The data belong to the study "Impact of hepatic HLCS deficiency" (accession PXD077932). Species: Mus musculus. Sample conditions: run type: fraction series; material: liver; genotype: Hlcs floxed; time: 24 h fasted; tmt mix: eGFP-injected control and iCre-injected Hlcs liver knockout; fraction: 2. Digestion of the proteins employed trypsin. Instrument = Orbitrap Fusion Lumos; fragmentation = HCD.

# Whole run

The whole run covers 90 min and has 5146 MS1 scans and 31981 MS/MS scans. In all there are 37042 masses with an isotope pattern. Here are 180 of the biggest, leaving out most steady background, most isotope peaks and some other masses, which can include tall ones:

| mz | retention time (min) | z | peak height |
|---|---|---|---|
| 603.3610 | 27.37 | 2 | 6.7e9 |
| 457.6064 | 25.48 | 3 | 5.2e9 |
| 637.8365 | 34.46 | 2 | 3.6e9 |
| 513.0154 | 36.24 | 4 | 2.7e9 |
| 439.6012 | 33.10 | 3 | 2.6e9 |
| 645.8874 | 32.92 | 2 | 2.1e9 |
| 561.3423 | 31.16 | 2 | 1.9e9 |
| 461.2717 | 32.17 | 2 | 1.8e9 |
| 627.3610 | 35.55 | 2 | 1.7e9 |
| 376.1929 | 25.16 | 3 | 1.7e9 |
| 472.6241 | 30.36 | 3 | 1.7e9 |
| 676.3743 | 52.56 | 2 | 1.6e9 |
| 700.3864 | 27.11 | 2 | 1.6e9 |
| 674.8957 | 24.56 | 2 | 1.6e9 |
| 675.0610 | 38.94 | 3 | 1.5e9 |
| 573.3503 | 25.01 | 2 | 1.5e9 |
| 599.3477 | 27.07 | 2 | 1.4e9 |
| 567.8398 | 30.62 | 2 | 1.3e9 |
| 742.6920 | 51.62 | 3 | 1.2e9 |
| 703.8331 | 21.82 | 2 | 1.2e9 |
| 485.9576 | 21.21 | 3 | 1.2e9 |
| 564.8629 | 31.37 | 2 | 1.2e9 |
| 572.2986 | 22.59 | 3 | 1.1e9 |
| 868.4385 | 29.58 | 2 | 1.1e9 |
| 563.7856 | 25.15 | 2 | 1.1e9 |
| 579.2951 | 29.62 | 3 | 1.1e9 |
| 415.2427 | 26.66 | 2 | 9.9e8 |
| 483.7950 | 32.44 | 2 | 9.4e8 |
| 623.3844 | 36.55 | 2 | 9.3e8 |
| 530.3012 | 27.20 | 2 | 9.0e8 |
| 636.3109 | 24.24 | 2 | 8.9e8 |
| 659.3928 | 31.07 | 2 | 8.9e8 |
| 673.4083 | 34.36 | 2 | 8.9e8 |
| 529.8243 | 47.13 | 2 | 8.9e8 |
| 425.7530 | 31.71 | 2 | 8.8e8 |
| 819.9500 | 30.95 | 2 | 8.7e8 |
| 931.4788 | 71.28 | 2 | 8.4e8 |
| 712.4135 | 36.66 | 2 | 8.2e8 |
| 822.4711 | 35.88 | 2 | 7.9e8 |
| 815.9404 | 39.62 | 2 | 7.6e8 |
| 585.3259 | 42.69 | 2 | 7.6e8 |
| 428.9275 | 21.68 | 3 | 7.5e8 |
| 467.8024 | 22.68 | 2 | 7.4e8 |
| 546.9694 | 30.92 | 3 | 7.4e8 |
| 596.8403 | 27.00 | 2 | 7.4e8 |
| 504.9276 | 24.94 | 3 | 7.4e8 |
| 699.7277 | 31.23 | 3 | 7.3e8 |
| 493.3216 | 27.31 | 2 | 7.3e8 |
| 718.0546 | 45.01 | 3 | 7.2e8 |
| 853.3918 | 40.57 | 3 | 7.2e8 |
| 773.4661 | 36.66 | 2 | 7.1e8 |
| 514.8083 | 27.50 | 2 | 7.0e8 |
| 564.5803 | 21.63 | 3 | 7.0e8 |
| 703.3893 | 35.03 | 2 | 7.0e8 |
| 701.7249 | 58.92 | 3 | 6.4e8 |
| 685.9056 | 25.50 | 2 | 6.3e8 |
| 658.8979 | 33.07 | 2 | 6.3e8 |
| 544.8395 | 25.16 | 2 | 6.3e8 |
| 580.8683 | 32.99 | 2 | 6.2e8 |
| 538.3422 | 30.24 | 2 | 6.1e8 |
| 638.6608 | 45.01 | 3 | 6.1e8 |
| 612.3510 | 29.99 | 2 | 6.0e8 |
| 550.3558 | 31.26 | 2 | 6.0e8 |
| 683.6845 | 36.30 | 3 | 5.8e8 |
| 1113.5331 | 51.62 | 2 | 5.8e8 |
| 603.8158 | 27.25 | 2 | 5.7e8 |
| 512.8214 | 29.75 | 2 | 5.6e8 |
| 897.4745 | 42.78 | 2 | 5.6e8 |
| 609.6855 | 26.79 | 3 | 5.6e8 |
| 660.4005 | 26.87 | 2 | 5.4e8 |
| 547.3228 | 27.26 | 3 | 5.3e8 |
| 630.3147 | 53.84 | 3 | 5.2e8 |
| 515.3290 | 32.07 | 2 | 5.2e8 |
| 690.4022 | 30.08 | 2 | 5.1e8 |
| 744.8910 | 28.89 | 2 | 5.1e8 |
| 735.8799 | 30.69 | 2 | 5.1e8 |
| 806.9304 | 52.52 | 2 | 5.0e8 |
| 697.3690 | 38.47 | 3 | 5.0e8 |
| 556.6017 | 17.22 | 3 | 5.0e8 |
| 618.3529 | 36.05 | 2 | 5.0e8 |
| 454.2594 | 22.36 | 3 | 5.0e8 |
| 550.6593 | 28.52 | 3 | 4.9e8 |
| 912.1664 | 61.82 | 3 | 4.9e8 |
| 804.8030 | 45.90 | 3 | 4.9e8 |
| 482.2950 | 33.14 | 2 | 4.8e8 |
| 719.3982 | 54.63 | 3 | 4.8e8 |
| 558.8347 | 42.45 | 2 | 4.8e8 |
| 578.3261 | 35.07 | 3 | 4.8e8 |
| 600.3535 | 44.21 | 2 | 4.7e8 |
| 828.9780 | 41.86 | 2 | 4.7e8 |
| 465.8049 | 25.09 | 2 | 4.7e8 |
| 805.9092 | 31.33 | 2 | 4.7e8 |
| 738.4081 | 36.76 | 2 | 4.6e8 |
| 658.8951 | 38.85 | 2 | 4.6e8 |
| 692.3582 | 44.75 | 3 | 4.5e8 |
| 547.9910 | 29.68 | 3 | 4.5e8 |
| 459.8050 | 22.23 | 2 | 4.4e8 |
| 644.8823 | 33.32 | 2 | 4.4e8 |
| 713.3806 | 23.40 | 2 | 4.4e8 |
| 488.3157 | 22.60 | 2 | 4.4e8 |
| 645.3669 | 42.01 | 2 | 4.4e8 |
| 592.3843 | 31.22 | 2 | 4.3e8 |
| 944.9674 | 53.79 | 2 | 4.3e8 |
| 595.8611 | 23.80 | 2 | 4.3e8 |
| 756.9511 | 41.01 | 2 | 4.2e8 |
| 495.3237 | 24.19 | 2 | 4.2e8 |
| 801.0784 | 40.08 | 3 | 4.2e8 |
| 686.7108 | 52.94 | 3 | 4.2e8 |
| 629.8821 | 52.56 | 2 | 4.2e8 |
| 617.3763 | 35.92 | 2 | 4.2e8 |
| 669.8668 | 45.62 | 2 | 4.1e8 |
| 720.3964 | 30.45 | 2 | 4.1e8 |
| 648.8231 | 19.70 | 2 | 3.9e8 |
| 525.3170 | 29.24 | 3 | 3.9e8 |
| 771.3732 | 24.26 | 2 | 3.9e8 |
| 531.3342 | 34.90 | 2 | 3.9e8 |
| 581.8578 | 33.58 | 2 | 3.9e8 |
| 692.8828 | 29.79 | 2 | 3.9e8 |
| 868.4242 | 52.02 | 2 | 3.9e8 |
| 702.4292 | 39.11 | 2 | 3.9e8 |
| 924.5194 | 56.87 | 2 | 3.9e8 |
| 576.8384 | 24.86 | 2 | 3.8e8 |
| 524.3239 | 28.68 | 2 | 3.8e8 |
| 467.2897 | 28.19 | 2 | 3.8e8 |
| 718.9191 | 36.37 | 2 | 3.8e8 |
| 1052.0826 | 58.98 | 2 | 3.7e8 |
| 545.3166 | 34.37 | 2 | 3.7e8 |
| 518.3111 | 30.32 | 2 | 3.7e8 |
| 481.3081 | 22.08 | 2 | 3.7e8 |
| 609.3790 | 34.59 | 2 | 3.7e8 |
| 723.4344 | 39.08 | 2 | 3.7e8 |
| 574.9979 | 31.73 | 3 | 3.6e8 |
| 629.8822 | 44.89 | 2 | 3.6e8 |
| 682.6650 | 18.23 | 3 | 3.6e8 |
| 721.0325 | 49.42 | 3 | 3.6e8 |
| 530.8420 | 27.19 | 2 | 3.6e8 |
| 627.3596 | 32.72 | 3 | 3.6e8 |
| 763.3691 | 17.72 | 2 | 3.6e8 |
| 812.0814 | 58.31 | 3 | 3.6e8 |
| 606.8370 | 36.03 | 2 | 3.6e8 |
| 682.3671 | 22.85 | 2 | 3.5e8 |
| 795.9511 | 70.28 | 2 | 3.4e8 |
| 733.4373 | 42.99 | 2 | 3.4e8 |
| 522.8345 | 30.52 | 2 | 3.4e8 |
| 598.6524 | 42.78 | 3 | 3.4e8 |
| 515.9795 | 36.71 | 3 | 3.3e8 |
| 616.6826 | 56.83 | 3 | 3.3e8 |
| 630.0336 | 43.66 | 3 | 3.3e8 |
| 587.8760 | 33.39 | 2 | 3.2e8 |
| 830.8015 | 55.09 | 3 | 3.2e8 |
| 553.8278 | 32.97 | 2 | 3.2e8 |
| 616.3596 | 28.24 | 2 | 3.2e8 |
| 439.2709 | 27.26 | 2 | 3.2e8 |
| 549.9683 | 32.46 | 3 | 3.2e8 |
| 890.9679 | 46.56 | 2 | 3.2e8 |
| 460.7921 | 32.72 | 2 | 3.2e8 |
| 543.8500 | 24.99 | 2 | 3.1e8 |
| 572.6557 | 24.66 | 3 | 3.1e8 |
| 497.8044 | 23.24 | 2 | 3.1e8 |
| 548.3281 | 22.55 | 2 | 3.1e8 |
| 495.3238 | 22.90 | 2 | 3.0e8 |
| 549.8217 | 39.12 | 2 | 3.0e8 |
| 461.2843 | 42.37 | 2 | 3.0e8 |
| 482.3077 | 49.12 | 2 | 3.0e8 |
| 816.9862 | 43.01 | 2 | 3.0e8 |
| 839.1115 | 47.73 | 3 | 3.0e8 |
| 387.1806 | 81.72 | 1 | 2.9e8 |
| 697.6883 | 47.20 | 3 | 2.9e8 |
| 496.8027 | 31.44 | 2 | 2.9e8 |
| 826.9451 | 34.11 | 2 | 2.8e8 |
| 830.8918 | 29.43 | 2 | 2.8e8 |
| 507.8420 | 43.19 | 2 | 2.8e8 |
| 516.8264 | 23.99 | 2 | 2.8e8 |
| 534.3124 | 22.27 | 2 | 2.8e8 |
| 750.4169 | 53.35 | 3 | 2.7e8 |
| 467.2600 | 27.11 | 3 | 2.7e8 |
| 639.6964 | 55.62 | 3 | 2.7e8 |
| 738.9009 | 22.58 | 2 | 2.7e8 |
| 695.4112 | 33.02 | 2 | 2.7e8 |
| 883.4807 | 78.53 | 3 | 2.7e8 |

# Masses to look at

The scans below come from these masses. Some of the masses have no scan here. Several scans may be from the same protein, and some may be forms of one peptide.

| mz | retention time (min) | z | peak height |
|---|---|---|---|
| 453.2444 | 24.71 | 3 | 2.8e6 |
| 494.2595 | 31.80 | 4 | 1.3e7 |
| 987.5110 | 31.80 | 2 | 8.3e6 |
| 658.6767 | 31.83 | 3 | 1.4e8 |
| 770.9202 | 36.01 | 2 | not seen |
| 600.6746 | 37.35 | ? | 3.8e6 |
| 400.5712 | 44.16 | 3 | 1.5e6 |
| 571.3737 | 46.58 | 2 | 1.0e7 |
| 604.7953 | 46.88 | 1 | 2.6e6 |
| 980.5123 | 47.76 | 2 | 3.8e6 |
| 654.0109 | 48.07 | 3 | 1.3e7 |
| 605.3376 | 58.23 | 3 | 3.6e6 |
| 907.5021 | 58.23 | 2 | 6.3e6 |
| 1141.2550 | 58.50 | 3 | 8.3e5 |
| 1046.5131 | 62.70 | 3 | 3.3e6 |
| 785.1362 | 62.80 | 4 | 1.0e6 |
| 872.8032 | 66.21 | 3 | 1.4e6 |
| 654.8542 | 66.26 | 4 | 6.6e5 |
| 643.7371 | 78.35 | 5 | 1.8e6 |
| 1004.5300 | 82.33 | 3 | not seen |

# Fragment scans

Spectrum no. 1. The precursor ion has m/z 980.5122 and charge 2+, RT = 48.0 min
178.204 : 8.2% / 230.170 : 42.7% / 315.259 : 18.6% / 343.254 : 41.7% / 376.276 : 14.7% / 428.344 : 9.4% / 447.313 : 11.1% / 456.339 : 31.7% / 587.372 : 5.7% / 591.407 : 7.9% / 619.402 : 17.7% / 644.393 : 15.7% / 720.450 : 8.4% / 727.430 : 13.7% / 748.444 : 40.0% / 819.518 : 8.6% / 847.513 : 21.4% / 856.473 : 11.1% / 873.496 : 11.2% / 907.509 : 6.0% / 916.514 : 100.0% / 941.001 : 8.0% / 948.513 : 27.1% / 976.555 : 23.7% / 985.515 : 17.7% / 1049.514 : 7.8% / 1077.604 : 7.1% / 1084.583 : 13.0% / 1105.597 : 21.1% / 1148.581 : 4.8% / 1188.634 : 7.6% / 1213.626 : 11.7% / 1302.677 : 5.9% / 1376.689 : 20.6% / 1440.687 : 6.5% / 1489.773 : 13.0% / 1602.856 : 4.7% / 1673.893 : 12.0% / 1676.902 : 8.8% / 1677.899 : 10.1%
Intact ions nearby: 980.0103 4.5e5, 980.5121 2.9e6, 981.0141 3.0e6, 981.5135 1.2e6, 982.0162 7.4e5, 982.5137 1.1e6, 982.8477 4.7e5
Match: [TMT6plex]-LIYEVEEM[Oxidation]GGM[Oxidation]AK[TMT6plex], probability 99%
Protein: Methylmalonyl-CoA mutase, mitochondrial (Mmut, P16332)
Peak assignments:
230.170 whole tag
315.259 a1
343.254 b1
376.276 y1
428.344 a2
447.313 y2
456.339 b2
587.372 y4-CH4SO
591.407 a3
619.402 b3
644.393 y5-CH4SO
720.450 a4
748.444 b4
819.518 a5
847.513 b5
948.513 precursor-CH4SO++
976.555 b6
1049.514 y8-CH4SO
1077.604 a7
1105.597 b7
1148.581 y9-CH4SO
1188.634 b8-CH4SO
1302.677 b10-CH4SO
1440.687 y11-CH4SO

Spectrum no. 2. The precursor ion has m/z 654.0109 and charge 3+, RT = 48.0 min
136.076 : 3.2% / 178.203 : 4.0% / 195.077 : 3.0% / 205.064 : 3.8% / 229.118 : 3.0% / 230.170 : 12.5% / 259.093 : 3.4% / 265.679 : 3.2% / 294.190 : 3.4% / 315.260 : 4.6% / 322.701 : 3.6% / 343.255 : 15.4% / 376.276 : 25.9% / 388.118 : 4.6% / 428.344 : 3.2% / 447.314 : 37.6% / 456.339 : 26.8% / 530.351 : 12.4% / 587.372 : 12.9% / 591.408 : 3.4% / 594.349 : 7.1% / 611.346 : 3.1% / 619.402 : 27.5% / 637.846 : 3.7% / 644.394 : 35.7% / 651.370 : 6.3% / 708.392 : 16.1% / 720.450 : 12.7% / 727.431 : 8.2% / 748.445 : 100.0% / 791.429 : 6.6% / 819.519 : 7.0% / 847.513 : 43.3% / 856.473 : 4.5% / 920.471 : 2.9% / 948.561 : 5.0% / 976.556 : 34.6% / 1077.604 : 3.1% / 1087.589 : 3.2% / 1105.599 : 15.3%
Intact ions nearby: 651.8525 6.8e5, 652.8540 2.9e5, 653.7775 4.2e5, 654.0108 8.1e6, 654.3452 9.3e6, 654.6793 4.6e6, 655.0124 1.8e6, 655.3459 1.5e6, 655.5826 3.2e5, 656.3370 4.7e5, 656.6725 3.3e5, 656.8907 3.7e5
Same neutral mass as scan 1, at another charge and at about the same time. Recurring here: scan 1's b2, b3, b4, b5, b6, b7, y1 and y2.
Match: [TMT6plex]-LIYEVEEM[Oxidation]GGM[Oxidation]AK[TMT6plex], probability 99%
Protein: Methylmalonyl-CoA mutase, mitochondrial (Mmut, P16332)
Peak assignments:
136.076 Imm-Y
205.064 M[Oxidation]G internal
229.118 EV internal
230.170 whole tag
259.093 EE internal
315.260 a1
343.255 b1
376.276 y1
428.344 a2
447.314 y2
456.339 b2
530.351 y3-CH4SO
587.372 y4-CH4SO
591.408 a3
594.349 y3
619.402 b3
644.394 y5-CH4SO
651.370 y4
708.392 y5
720.450 a4
748.445 b4
791.429 y6-CH4SO
819.519 a5
847.513 b5
920.471 y7-CH4SO
948.561 a6
976.556 b6
1077.604 a7
1087.589 b7-H2O
1105.599 b7

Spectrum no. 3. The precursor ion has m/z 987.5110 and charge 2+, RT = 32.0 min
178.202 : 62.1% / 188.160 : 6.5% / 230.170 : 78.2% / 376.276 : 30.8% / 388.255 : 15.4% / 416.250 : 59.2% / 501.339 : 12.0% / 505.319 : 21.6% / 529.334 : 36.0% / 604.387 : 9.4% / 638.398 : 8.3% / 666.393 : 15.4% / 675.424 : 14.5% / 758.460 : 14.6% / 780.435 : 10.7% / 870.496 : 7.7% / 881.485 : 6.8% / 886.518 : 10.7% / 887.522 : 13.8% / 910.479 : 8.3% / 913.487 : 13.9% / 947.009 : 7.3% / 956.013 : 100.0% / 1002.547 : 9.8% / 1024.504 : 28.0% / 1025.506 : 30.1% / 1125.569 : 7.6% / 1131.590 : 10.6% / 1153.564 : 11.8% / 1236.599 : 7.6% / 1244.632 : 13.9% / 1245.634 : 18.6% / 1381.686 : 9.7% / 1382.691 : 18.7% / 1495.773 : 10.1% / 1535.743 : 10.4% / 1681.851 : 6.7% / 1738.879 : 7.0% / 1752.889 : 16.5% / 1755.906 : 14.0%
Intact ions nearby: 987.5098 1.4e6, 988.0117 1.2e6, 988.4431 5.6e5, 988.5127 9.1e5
Match: [TMT6plex]-WLHNEDQM[Oxidation]AVEK[TMT6plex], probability 99%
Protein: Transaldolase (Taldo1, Q93092)
Peak assignments:
230.170 whole tag
376.276 y1
388.255 a1
416.250 b1
501.339 a2
505.319 y2
529.334 b2
604.387 y3
638.398 a3
666.393 b3
675.424 y4
758.460 y5-CH4SO
780.435 b4
886.518 y6-CH4SO
1024.504 b6
1025.506 b6 iso1
1244.632 y9-CH4SO
1245.634 y9-CH4SO iso1
1381.686 y10-CH4SO

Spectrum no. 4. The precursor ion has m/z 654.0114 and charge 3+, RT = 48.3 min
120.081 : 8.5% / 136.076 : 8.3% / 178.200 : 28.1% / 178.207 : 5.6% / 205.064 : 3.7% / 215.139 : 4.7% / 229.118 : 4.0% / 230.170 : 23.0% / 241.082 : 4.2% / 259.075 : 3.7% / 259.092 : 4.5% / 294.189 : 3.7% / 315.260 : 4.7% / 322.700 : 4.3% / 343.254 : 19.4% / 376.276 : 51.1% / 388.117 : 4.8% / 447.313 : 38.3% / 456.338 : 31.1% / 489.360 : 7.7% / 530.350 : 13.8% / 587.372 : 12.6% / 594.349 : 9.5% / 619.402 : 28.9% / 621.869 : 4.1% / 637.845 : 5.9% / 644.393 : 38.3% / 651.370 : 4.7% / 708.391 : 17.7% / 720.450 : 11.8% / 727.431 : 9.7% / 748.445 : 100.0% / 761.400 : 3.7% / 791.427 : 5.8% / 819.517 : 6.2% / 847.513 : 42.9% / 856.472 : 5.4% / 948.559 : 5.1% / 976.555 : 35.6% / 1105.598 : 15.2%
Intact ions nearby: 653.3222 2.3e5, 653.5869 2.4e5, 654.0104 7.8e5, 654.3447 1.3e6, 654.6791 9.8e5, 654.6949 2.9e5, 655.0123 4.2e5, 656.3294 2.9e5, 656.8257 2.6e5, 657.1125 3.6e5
Same precursor as scan 2 and at about the same time. The peaks in common include scan 2's b5, b6, b7, y1, y2, y3, y4 and y5.
Match: [TMT6plex]-LIYEVEEM[Oxidation]GGM[Oxidation]AK[TMT6plex], probability 99%
Protein: Methylmalonyl-CoA mutase, mitochondrial (Mmut, P16332)
Peak assignments:
136.076 Imm-Y
205.064 M[Oxidation]G internal
229.118 EV internal
230.170 whole tag
241.082 EE-H2O internal
259.092 EE internal
315.260 a1
343.254 b1
376.276 y1
447.313 y2
456.338 b2
530.350 y3-CH4SO
587.372 y4-CH4SO
594.349 y3
619.402 b3
644.393 y5-CH4SO
651.370 y4
708.391 y5
720.450 a4
748.445 b4
791.427 y6-CH4SO
819.517 a5
847.513 b5
948.559 a6
976.555 b6
1105.598 b7

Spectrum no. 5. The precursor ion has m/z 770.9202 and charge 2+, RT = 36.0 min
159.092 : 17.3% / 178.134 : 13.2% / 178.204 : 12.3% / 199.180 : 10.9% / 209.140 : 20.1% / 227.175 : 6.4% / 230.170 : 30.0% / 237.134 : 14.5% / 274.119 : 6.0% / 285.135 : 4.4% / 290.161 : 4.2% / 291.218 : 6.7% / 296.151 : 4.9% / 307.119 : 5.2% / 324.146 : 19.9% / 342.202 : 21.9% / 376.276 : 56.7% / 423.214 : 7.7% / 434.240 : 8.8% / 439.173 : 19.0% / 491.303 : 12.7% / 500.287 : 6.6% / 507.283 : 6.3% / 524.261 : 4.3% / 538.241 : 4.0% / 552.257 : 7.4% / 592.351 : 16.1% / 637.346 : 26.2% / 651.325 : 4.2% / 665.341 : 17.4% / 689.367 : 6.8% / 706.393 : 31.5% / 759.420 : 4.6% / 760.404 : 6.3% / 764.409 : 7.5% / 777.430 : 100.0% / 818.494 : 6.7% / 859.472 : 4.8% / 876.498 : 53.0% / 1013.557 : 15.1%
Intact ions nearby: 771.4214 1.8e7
Match: ILDWHVANTDK[TMT6plex], probability 99%
Protein: Transaldolase (Taldo1, Q93092)
Peak assignments:
159.092 Imm-W
199.180 a2
209.140 HV-CO internal
227.175 b2
230.170 whole tag
237.134 HV internal
296.151 WH-CO internal
324.146 WH internal
342.202 b3
376.276 y1
423.214 WHV internal
439.173 DWH internal
491.303 y2
507.283 y7++
538.241 DWHV internal
552.257 LDWH internal
592.351 y3
637.346 a5
665.341 b5
689.367 y4-NH3
706.393 y4
759.420 y5-H2O
760.404 y5-NH3
764.409 b6
777.430 y5
859.472 y6-NH3
876.498 y6
1013.557 y7

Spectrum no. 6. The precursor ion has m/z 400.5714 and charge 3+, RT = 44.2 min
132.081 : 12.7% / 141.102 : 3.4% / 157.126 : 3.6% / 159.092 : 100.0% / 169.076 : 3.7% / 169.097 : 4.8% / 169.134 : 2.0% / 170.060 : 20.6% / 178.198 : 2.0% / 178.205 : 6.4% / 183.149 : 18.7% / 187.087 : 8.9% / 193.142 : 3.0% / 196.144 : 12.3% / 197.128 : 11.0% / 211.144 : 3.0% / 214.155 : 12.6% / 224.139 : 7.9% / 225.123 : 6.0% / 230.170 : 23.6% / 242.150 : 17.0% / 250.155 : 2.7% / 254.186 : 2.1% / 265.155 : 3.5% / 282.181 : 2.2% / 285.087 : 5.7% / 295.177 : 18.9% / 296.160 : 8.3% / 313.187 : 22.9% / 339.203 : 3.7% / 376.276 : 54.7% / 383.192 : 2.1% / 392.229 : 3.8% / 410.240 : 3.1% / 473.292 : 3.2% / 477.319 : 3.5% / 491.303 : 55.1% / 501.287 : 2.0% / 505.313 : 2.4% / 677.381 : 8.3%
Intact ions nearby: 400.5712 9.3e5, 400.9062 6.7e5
Match: QLAPIWDK[TMT6plex], probability 99%
Protein: Protein disulfide-isomerase (P4hb, P09103)
Peak assignments:
141.102 AP-CO internal
159.092 Imm-W
169.097 AP internal
183.149 PI-CO internal
211.144 PI internal
214.155 a2
224.139 b2-H2O
225.123 b2-NH3
230.170 whole tag
242.150 b2
282.181 LAP internal
295.177 b3-H2O
296.160 b3-NH3
313.187 b3
376.276 y1
392.229 b4-H2O
410.240 b4
473.292 y2-H2O
491.303 y2
505.313 b5-H2O
677.381 y3

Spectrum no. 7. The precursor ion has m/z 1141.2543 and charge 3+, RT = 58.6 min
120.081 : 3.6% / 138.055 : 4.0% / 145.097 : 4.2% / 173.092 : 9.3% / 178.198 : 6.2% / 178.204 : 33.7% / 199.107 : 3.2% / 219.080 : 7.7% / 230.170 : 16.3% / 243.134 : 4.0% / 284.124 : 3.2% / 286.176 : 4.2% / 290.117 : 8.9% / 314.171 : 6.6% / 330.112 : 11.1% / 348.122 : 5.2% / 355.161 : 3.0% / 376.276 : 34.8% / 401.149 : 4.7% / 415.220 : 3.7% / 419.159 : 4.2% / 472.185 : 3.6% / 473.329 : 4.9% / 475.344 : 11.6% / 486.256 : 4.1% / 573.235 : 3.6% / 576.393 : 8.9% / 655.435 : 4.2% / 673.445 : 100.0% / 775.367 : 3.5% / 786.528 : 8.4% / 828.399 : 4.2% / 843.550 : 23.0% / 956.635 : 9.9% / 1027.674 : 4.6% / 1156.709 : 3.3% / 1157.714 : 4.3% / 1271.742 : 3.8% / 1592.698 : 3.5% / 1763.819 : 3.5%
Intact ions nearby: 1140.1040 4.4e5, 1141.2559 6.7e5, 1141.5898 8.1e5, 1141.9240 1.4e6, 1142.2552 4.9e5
Match: TAIEAM[Oxidation]AAVFGGTQSLHTNSFDEALGLPTVK[TMT6plex], probability 99%
Protein: Methylmalonyl-CoA mutase, mitochondrial (Mmut, P16332)
Peak assignments:
120.081 Imm-F
145.097 a2
173.092 b2
199.107 PT internal
219.080 AM[Oxidation] internal
230.170 whole tag
243.134 IE internal
286.176 b3
290.117 AM[Oxidation]A internal
314.171 AIE internal
330.112 EAM[Oxidation]-H2O internal
348.122 EAM[Oxidation] internal
376.276 y1
415.220 b4
419.159 EAM[Oxidation]A internal
475.344 y2
486.256 b5
576.393 y3
655.435 y4-H2O
673.445 y4
775.367 b8
786.528 y5
843.550 y6
956.635 y7
1027.674 y8
1156.709 y9
1157.714 y9 iso1
1271.742 y10

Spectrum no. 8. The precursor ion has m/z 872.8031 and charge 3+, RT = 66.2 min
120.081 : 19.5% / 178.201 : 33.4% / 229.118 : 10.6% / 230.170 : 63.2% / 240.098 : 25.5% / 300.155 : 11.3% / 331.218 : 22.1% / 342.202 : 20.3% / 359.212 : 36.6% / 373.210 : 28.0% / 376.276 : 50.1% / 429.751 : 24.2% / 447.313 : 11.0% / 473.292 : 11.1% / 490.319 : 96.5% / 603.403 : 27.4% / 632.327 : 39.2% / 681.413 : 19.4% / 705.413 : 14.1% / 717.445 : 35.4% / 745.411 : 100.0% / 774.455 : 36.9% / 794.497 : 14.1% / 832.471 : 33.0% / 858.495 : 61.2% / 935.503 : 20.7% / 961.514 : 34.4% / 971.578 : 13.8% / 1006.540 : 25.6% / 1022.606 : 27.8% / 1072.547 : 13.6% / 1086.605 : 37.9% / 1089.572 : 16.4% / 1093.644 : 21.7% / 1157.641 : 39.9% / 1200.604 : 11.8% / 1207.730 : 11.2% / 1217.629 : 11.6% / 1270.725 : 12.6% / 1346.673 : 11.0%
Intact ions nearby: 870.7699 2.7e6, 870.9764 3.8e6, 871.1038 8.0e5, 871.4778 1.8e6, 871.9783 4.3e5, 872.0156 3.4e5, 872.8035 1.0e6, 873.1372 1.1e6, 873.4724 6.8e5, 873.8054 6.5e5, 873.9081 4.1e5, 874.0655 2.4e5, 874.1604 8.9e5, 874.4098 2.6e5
Match: [TMT6plex]-TPM[Oxidation]GIILDALEQQEDNINK[TMT6plex], probability 99%
Protein: PRA1 family protein 3 (Arl6ip5, Q8R5J9)
Peak assignments:
229.118 LD internal
230.170 whole tag
300.155 LDA internal
331.218 b1
342.202 ILD internal
376.276 y1
473.292 y2-NH3
490.319 y2
603.403 y3
632.327 b4
681.413 b5-CH4SO
717.445 y4
745.411 b5
794.497 b6-CH4SO
832.471 y5
858.495 b6
961.514 y6
971.578 b7
1022.606 b8-CH4SO
1072.547 y7-NH3
1086.605 b8
1089.572 y7
1093.644 b9-CH4SO
1157.641 b9
1200.604 y8-NH3
1217.629 y8
1270.725 b10
1346.673 y9

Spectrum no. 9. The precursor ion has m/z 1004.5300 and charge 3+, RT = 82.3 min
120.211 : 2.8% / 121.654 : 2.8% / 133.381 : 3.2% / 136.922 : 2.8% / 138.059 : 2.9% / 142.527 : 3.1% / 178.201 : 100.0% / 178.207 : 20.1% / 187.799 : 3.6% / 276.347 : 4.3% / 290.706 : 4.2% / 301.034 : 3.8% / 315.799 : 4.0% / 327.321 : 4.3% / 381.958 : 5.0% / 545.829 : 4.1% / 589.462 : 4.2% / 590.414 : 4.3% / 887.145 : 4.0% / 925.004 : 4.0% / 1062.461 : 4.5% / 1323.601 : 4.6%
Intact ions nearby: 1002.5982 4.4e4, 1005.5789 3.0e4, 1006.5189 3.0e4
Match: not identified

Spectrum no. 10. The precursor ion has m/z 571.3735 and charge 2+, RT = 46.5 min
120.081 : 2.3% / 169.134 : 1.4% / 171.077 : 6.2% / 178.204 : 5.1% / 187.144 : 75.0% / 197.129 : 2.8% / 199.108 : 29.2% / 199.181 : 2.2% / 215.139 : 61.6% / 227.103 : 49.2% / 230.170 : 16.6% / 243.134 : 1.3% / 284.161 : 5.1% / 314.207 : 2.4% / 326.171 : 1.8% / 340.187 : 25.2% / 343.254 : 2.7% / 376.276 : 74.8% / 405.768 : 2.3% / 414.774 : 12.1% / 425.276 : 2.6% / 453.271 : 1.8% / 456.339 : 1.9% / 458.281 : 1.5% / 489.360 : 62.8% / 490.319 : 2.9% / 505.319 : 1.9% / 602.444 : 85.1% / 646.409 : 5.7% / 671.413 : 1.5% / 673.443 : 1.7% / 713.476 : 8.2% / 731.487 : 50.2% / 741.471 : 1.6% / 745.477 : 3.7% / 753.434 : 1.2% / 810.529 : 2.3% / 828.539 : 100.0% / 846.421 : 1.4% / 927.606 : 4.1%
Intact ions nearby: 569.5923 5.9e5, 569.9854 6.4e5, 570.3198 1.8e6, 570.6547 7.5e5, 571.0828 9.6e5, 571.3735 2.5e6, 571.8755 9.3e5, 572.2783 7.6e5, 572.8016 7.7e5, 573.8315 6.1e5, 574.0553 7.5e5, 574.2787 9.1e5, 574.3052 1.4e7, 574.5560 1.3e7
Match: TLVPELIK[TMT6plex], probability 99%
Protein: Methylmalonyl-CoA mutase, mitochondrial (Mmut, P16332)
Peak assignments:
187.144 a2
197.129 b2-H2O
199.108 PE-CO internal
215.139 b2
227.103 PE internal
230.170 whole tag
243.134 EL internal
314.207 b3
326.171 VPE internal
340.187 PEL internal
376.276 y1
405.768 y5-H2O++
414.774 y5++
453.271 PELI internal
489.360 y2
602.444 y3
713.476 y4-H2O
731.487 y4
810.529 y5-H2O
828.539 y5
927.606 y6

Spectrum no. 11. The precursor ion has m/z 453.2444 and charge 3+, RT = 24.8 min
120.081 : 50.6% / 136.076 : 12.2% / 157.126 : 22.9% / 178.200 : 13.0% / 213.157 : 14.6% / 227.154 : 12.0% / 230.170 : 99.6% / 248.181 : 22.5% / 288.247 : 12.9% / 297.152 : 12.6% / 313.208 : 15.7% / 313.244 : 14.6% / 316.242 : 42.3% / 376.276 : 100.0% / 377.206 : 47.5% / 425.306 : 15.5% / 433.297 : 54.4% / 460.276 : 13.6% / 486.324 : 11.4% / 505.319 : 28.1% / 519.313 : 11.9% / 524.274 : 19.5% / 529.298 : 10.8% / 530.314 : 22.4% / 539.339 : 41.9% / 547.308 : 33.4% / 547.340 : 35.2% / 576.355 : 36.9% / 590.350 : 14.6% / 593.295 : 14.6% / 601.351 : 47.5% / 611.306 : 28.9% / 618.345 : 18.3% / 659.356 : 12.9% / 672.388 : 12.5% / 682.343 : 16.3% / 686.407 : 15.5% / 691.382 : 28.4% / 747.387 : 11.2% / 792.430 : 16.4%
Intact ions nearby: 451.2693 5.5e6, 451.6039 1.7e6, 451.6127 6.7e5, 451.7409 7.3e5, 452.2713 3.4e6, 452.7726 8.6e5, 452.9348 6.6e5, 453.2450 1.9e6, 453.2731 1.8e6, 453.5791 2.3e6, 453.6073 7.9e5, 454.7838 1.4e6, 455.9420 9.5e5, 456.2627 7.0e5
Match: [TMT6plex]-M[Oxidation]FSAENGK[TMT6plex], probability 99%
Protein: Transaldolase (Taldo1, Q93092)
Peak assignments:
120.081 Imm-F
230.170 whole tag
376.276 y1
377.206 b1
433.297 y2
460.276 b2-CH4SO
524.274 b2
530.314 y3-NH3
547.308 b3-CH4SO
547.340 y3
593.295 b3-H2O
611.306 b3
618.345 b4-CH4SO
659.356 y4-NH3
682.343 b4
747.387 b5-CH4SO

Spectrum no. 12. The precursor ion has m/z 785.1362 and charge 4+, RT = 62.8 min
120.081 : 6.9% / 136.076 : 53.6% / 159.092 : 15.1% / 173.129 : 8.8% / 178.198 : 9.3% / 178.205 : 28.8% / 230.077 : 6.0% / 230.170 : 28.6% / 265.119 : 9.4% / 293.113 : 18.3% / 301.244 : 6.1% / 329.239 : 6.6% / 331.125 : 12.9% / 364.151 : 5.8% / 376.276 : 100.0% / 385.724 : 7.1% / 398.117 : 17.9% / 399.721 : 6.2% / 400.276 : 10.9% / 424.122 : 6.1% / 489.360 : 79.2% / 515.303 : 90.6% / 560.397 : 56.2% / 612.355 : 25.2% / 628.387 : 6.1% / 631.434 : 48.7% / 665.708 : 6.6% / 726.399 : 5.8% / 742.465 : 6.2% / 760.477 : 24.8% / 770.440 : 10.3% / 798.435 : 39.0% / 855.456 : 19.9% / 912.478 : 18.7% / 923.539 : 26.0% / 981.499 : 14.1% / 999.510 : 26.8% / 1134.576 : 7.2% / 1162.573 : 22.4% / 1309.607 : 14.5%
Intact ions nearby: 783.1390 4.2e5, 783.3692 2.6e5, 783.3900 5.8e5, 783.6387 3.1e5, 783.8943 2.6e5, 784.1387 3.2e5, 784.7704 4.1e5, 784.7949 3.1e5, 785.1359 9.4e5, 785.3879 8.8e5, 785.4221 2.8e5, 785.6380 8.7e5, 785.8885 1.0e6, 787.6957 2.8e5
Match: [TMT6plex]-VADPWGGSYM[Oxidation]M[Oxidation]ESLTNDVYEAALK[TMT6plex], probability 99%
Protein: Methylmalonyl-CoA mutase, mitochondrial (Mmut, P16332)
Peak assignments:
136.076 Imm-Y
159.092 Imm-W
230.077 ND internal
230.170 whole tag
265.119 YE-CO internal
293.113 YE internal
301.244 a1
329.239 b1
331.125 TND internal
364.151 YEA internal
376.276 y1
400.276 b2
424.122 M[Oxidation]M[Oxidation]E internal
489.360 y2
515.303 b3
560.397 y3
612.355 b4
631.434 y4
742.465 y5-H2O
760.477 y5
770.440 a5
798.435 b5
855.456 b6
912.478 b7
923.539 y6
981.499 b8-H2O
999.510 b8
1134.576 a9
1162.573 b9
1309.607 b10

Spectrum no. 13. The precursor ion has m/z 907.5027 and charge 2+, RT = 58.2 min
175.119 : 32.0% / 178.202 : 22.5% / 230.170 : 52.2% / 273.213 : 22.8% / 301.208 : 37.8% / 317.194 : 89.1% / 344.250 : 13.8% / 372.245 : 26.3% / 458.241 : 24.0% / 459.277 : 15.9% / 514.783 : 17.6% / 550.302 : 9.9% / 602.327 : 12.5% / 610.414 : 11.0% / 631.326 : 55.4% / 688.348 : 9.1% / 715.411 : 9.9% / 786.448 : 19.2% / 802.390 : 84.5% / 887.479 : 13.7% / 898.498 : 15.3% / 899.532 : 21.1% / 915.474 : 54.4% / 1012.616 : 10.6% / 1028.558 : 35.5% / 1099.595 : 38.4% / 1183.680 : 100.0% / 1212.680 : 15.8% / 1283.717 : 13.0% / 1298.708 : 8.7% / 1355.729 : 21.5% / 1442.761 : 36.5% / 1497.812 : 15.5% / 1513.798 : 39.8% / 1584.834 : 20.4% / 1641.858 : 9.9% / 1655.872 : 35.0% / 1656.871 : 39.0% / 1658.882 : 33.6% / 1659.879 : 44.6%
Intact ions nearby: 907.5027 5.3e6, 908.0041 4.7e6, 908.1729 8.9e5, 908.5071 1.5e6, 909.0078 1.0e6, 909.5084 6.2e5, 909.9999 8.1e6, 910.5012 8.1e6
Match: [TMT6plex]-AASGDGNILALAVDAAR, probability 99%
Protein: Methylmalonyl-CoA mutase, mitochondrial (Mmut, P16332)
Peak assignments:
175.119 y1
230.170 whole tag
273.213 a1
301.208 b1
317.194 y3
344.250 a2
372.245 b2
459.277 b3
602.327 y6
631.326 b5
688.348 b6
715.411 y7
786.448 y8
802.390 b7
887.479 a8
898.498 precursor-H2O++
899.532 y9
915.474 b8
1012.616 y10
1028.558 b9
1099.595 b10
1183.680 y12
1212.680 b11
1283.717 b12
1298.708 y13
1355.729 y14
1442.761 y15
1497.812 b14
1513.798 y16

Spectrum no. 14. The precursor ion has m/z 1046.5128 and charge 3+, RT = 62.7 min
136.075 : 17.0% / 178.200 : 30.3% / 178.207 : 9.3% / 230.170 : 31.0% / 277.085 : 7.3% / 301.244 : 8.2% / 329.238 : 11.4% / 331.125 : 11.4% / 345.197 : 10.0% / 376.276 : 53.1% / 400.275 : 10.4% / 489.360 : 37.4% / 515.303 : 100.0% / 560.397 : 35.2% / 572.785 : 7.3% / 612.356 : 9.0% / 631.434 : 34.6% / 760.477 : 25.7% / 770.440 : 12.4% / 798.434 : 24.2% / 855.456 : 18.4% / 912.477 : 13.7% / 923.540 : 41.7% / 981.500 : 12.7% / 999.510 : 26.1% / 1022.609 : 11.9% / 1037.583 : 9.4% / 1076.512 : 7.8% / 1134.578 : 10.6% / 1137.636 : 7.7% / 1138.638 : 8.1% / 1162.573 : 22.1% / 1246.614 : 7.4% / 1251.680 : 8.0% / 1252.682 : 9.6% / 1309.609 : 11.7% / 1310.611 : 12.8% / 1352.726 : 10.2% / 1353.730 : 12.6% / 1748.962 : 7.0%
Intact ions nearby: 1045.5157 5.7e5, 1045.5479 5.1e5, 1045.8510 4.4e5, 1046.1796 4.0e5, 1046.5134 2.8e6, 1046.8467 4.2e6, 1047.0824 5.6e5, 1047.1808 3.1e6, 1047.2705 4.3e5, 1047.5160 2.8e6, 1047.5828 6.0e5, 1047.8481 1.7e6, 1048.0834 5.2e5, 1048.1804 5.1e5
Same neutral mass as scan 12, at another charge and at about the same time. The peaks in common include that scan's b9, b10, y1, y2, y3, y4, y5 and y6.
Match: [TMT6plex]-VADPWGGSYM[Oxidation]M[Oxidation]ESLTNDVYEAALK[TMT6plex], probability 99%
Protein: Methylmalonyl-CoA mutase, mitochondrial (Mmut, P16332)
Peak assignments:
136.075 Imm-Y
230.170 whole tag
277.085 M[Oxidation]E internal
301.244 a1
329.238 b1
331.125 TND internal
376.276 y1
400.275 b2
489.360 y2
515.303 b3
560.397 y3
612.356 b4
631.434 y4
760.477 y5
770.440 a5
798.434 b5
855.456 b6
912.477 b7
923.540 y6
981.500 b8-H2O
999.510 b8
1022.609 y7
1134.578 a9
1137.636 y8
1138.638 y8 iso1
1162.573 b9
1251.680 y9
1252.682 y9 iso1
1309.609 b10
1310.611 b10 iso1
1352.726 y10
1353.730 y10 iso1

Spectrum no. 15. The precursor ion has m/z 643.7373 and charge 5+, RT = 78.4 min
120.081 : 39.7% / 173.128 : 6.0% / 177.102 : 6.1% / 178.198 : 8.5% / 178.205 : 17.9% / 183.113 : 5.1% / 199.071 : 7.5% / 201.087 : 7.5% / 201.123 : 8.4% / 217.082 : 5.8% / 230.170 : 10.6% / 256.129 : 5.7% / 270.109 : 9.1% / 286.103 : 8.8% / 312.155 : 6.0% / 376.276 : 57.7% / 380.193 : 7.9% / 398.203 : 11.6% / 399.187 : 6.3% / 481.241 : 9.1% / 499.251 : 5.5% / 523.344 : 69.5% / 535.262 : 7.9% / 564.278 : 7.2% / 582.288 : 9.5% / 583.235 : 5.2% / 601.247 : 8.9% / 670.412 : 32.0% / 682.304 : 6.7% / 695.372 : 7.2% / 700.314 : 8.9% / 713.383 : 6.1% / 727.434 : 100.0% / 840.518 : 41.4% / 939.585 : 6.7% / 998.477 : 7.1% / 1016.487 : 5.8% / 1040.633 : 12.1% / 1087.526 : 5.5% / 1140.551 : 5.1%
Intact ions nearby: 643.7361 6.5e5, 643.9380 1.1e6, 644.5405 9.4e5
Match: TGPAATTLSDTAAAESLVDSSEVTVIGFFK[TMT6plex], probability 90%
Protein: Protein disulfide-isomerase (P4hb, P09103)
Peak assignments:
120.081 Imm-F
173.128 LS-CO internal
183.113 LS-H2O internal
199.071 DT-H2O internal
201.087 AE internal
201.123 LS internal
217.082 DT internal
230.170 whole tag
256.129 b3
376.276 y1
380.193 b5-H2O
398.203 b5
481.241 b6-H2O
499.251 b6
523.344 y2
582.288 b7-H2O
670.412 y3
695.372 b8-H2O
713.383 b8
727.434 y4
840.518 y5
939.585 y6
998.477 b11-H2O
1016.487 b11
1040.633 y7
1087.526 b12
1140.551 b13-H2O

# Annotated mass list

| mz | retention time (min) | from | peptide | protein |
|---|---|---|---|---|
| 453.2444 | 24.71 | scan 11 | [TMT6plex]-M[Oxidation]FSAENGK[TMT6plex] | Taldo1 |
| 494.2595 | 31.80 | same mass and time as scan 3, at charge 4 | [TMT6plex]-WLHNEDQM[Oxidation]AVEK[TMT6plex] | Taldo1 |
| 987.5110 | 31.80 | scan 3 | [TMT6plex]-WLHNEDQM[Oxidation]AVEK[TMT6plex] | Taldo1 |
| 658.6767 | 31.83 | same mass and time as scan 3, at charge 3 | [TMT6plex]-WLHNEDQM[Oxidation]AVEK[TMT6plex] | Taldo1 |
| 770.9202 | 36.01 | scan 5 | ILDWHVANTDK[TMT6plex] | Taldo1 |
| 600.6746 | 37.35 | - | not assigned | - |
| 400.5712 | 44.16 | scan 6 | QLAPIWDK[TMT6plex] | P4hb |
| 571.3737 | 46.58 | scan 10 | TLVPELIK[TMT6plex] | Mmut |
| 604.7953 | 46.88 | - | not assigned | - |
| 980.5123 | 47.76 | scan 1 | [TMT6plex]-LIYEVEEM[Oxidation]GGM[Oxidation]AK[TMT6plex] | Mmut |
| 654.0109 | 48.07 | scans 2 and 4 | [TMT6plex]-LIYEVEEM[Oxidation]GGM[Oxidation]AK[TMT6plex] | Mmut |
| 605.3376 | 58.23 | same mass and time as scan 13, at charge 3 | [TMT6plex]-AASGDGNILALAVDAAR | Mmut |
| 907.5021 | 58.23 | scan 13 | [TMT6plex]-AASGDGNILALAVDAAR | Mmut |
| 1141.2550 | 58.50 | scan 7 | TAIEAM[Oxidation]AAVFGGTQSLHTNSFDEALGLPTVK[TMT6plex] | Mmut |
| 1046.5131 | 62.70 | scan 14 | [TMT6plex]-VADPWGGSYM[Oxidation]M[Oxidation]ESLTNDVYEAALK[TMT6plex] | Mmut |
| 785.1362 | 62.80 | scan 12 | [TMT6plex]-VADPWGGSYM[Oxidation]M[Oxidation]ESLTNDVYEAALK[TMT6plex] | Mmut |
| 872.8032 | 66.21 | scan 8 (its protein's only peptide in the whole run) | [TMT6plex]-TPM[Oxidation]GIILDALEQQEDNINK[TMT6plex] | Arl6ip5 (rests on one peptide) |
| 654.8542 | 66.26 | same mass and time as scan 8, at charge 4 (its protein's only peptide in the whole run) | [TMT6plex]-TPM[Oxidation]GIILDALEQQEDNINK[TMT6plex] | Arl6ip5 (rests on one peptide) |
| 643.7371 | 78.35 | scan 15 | TGPAATTLSDTAAAESLVDSSEVTVIGFFK[TMT6plex] | P4hb |
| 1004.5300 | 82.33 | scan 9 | not assigned | - |

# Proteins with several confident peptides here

- Scans 1, 2, 4, 7, 10, 12, 13 and 14: 5 peptides of Methylmalonyl-CoA mutase, mitochondrial (Mmut, P16332). These scans cover residues 368-398, 419-455, 539-555 and 678-685 of its 748 residues.
- Scans 3, 5 and 11: 3 peptides of Transaldolase (Taldo1, Q93092). These scans cover residues 193-203, 296-307 and 330-337 of its 337 residues.
- Scans 6 and 15: 2 peptides of Protein disulfide-isomerase (P4hb, P09103). These scans cover residues 135-164 and 404-411 of its 509 residues.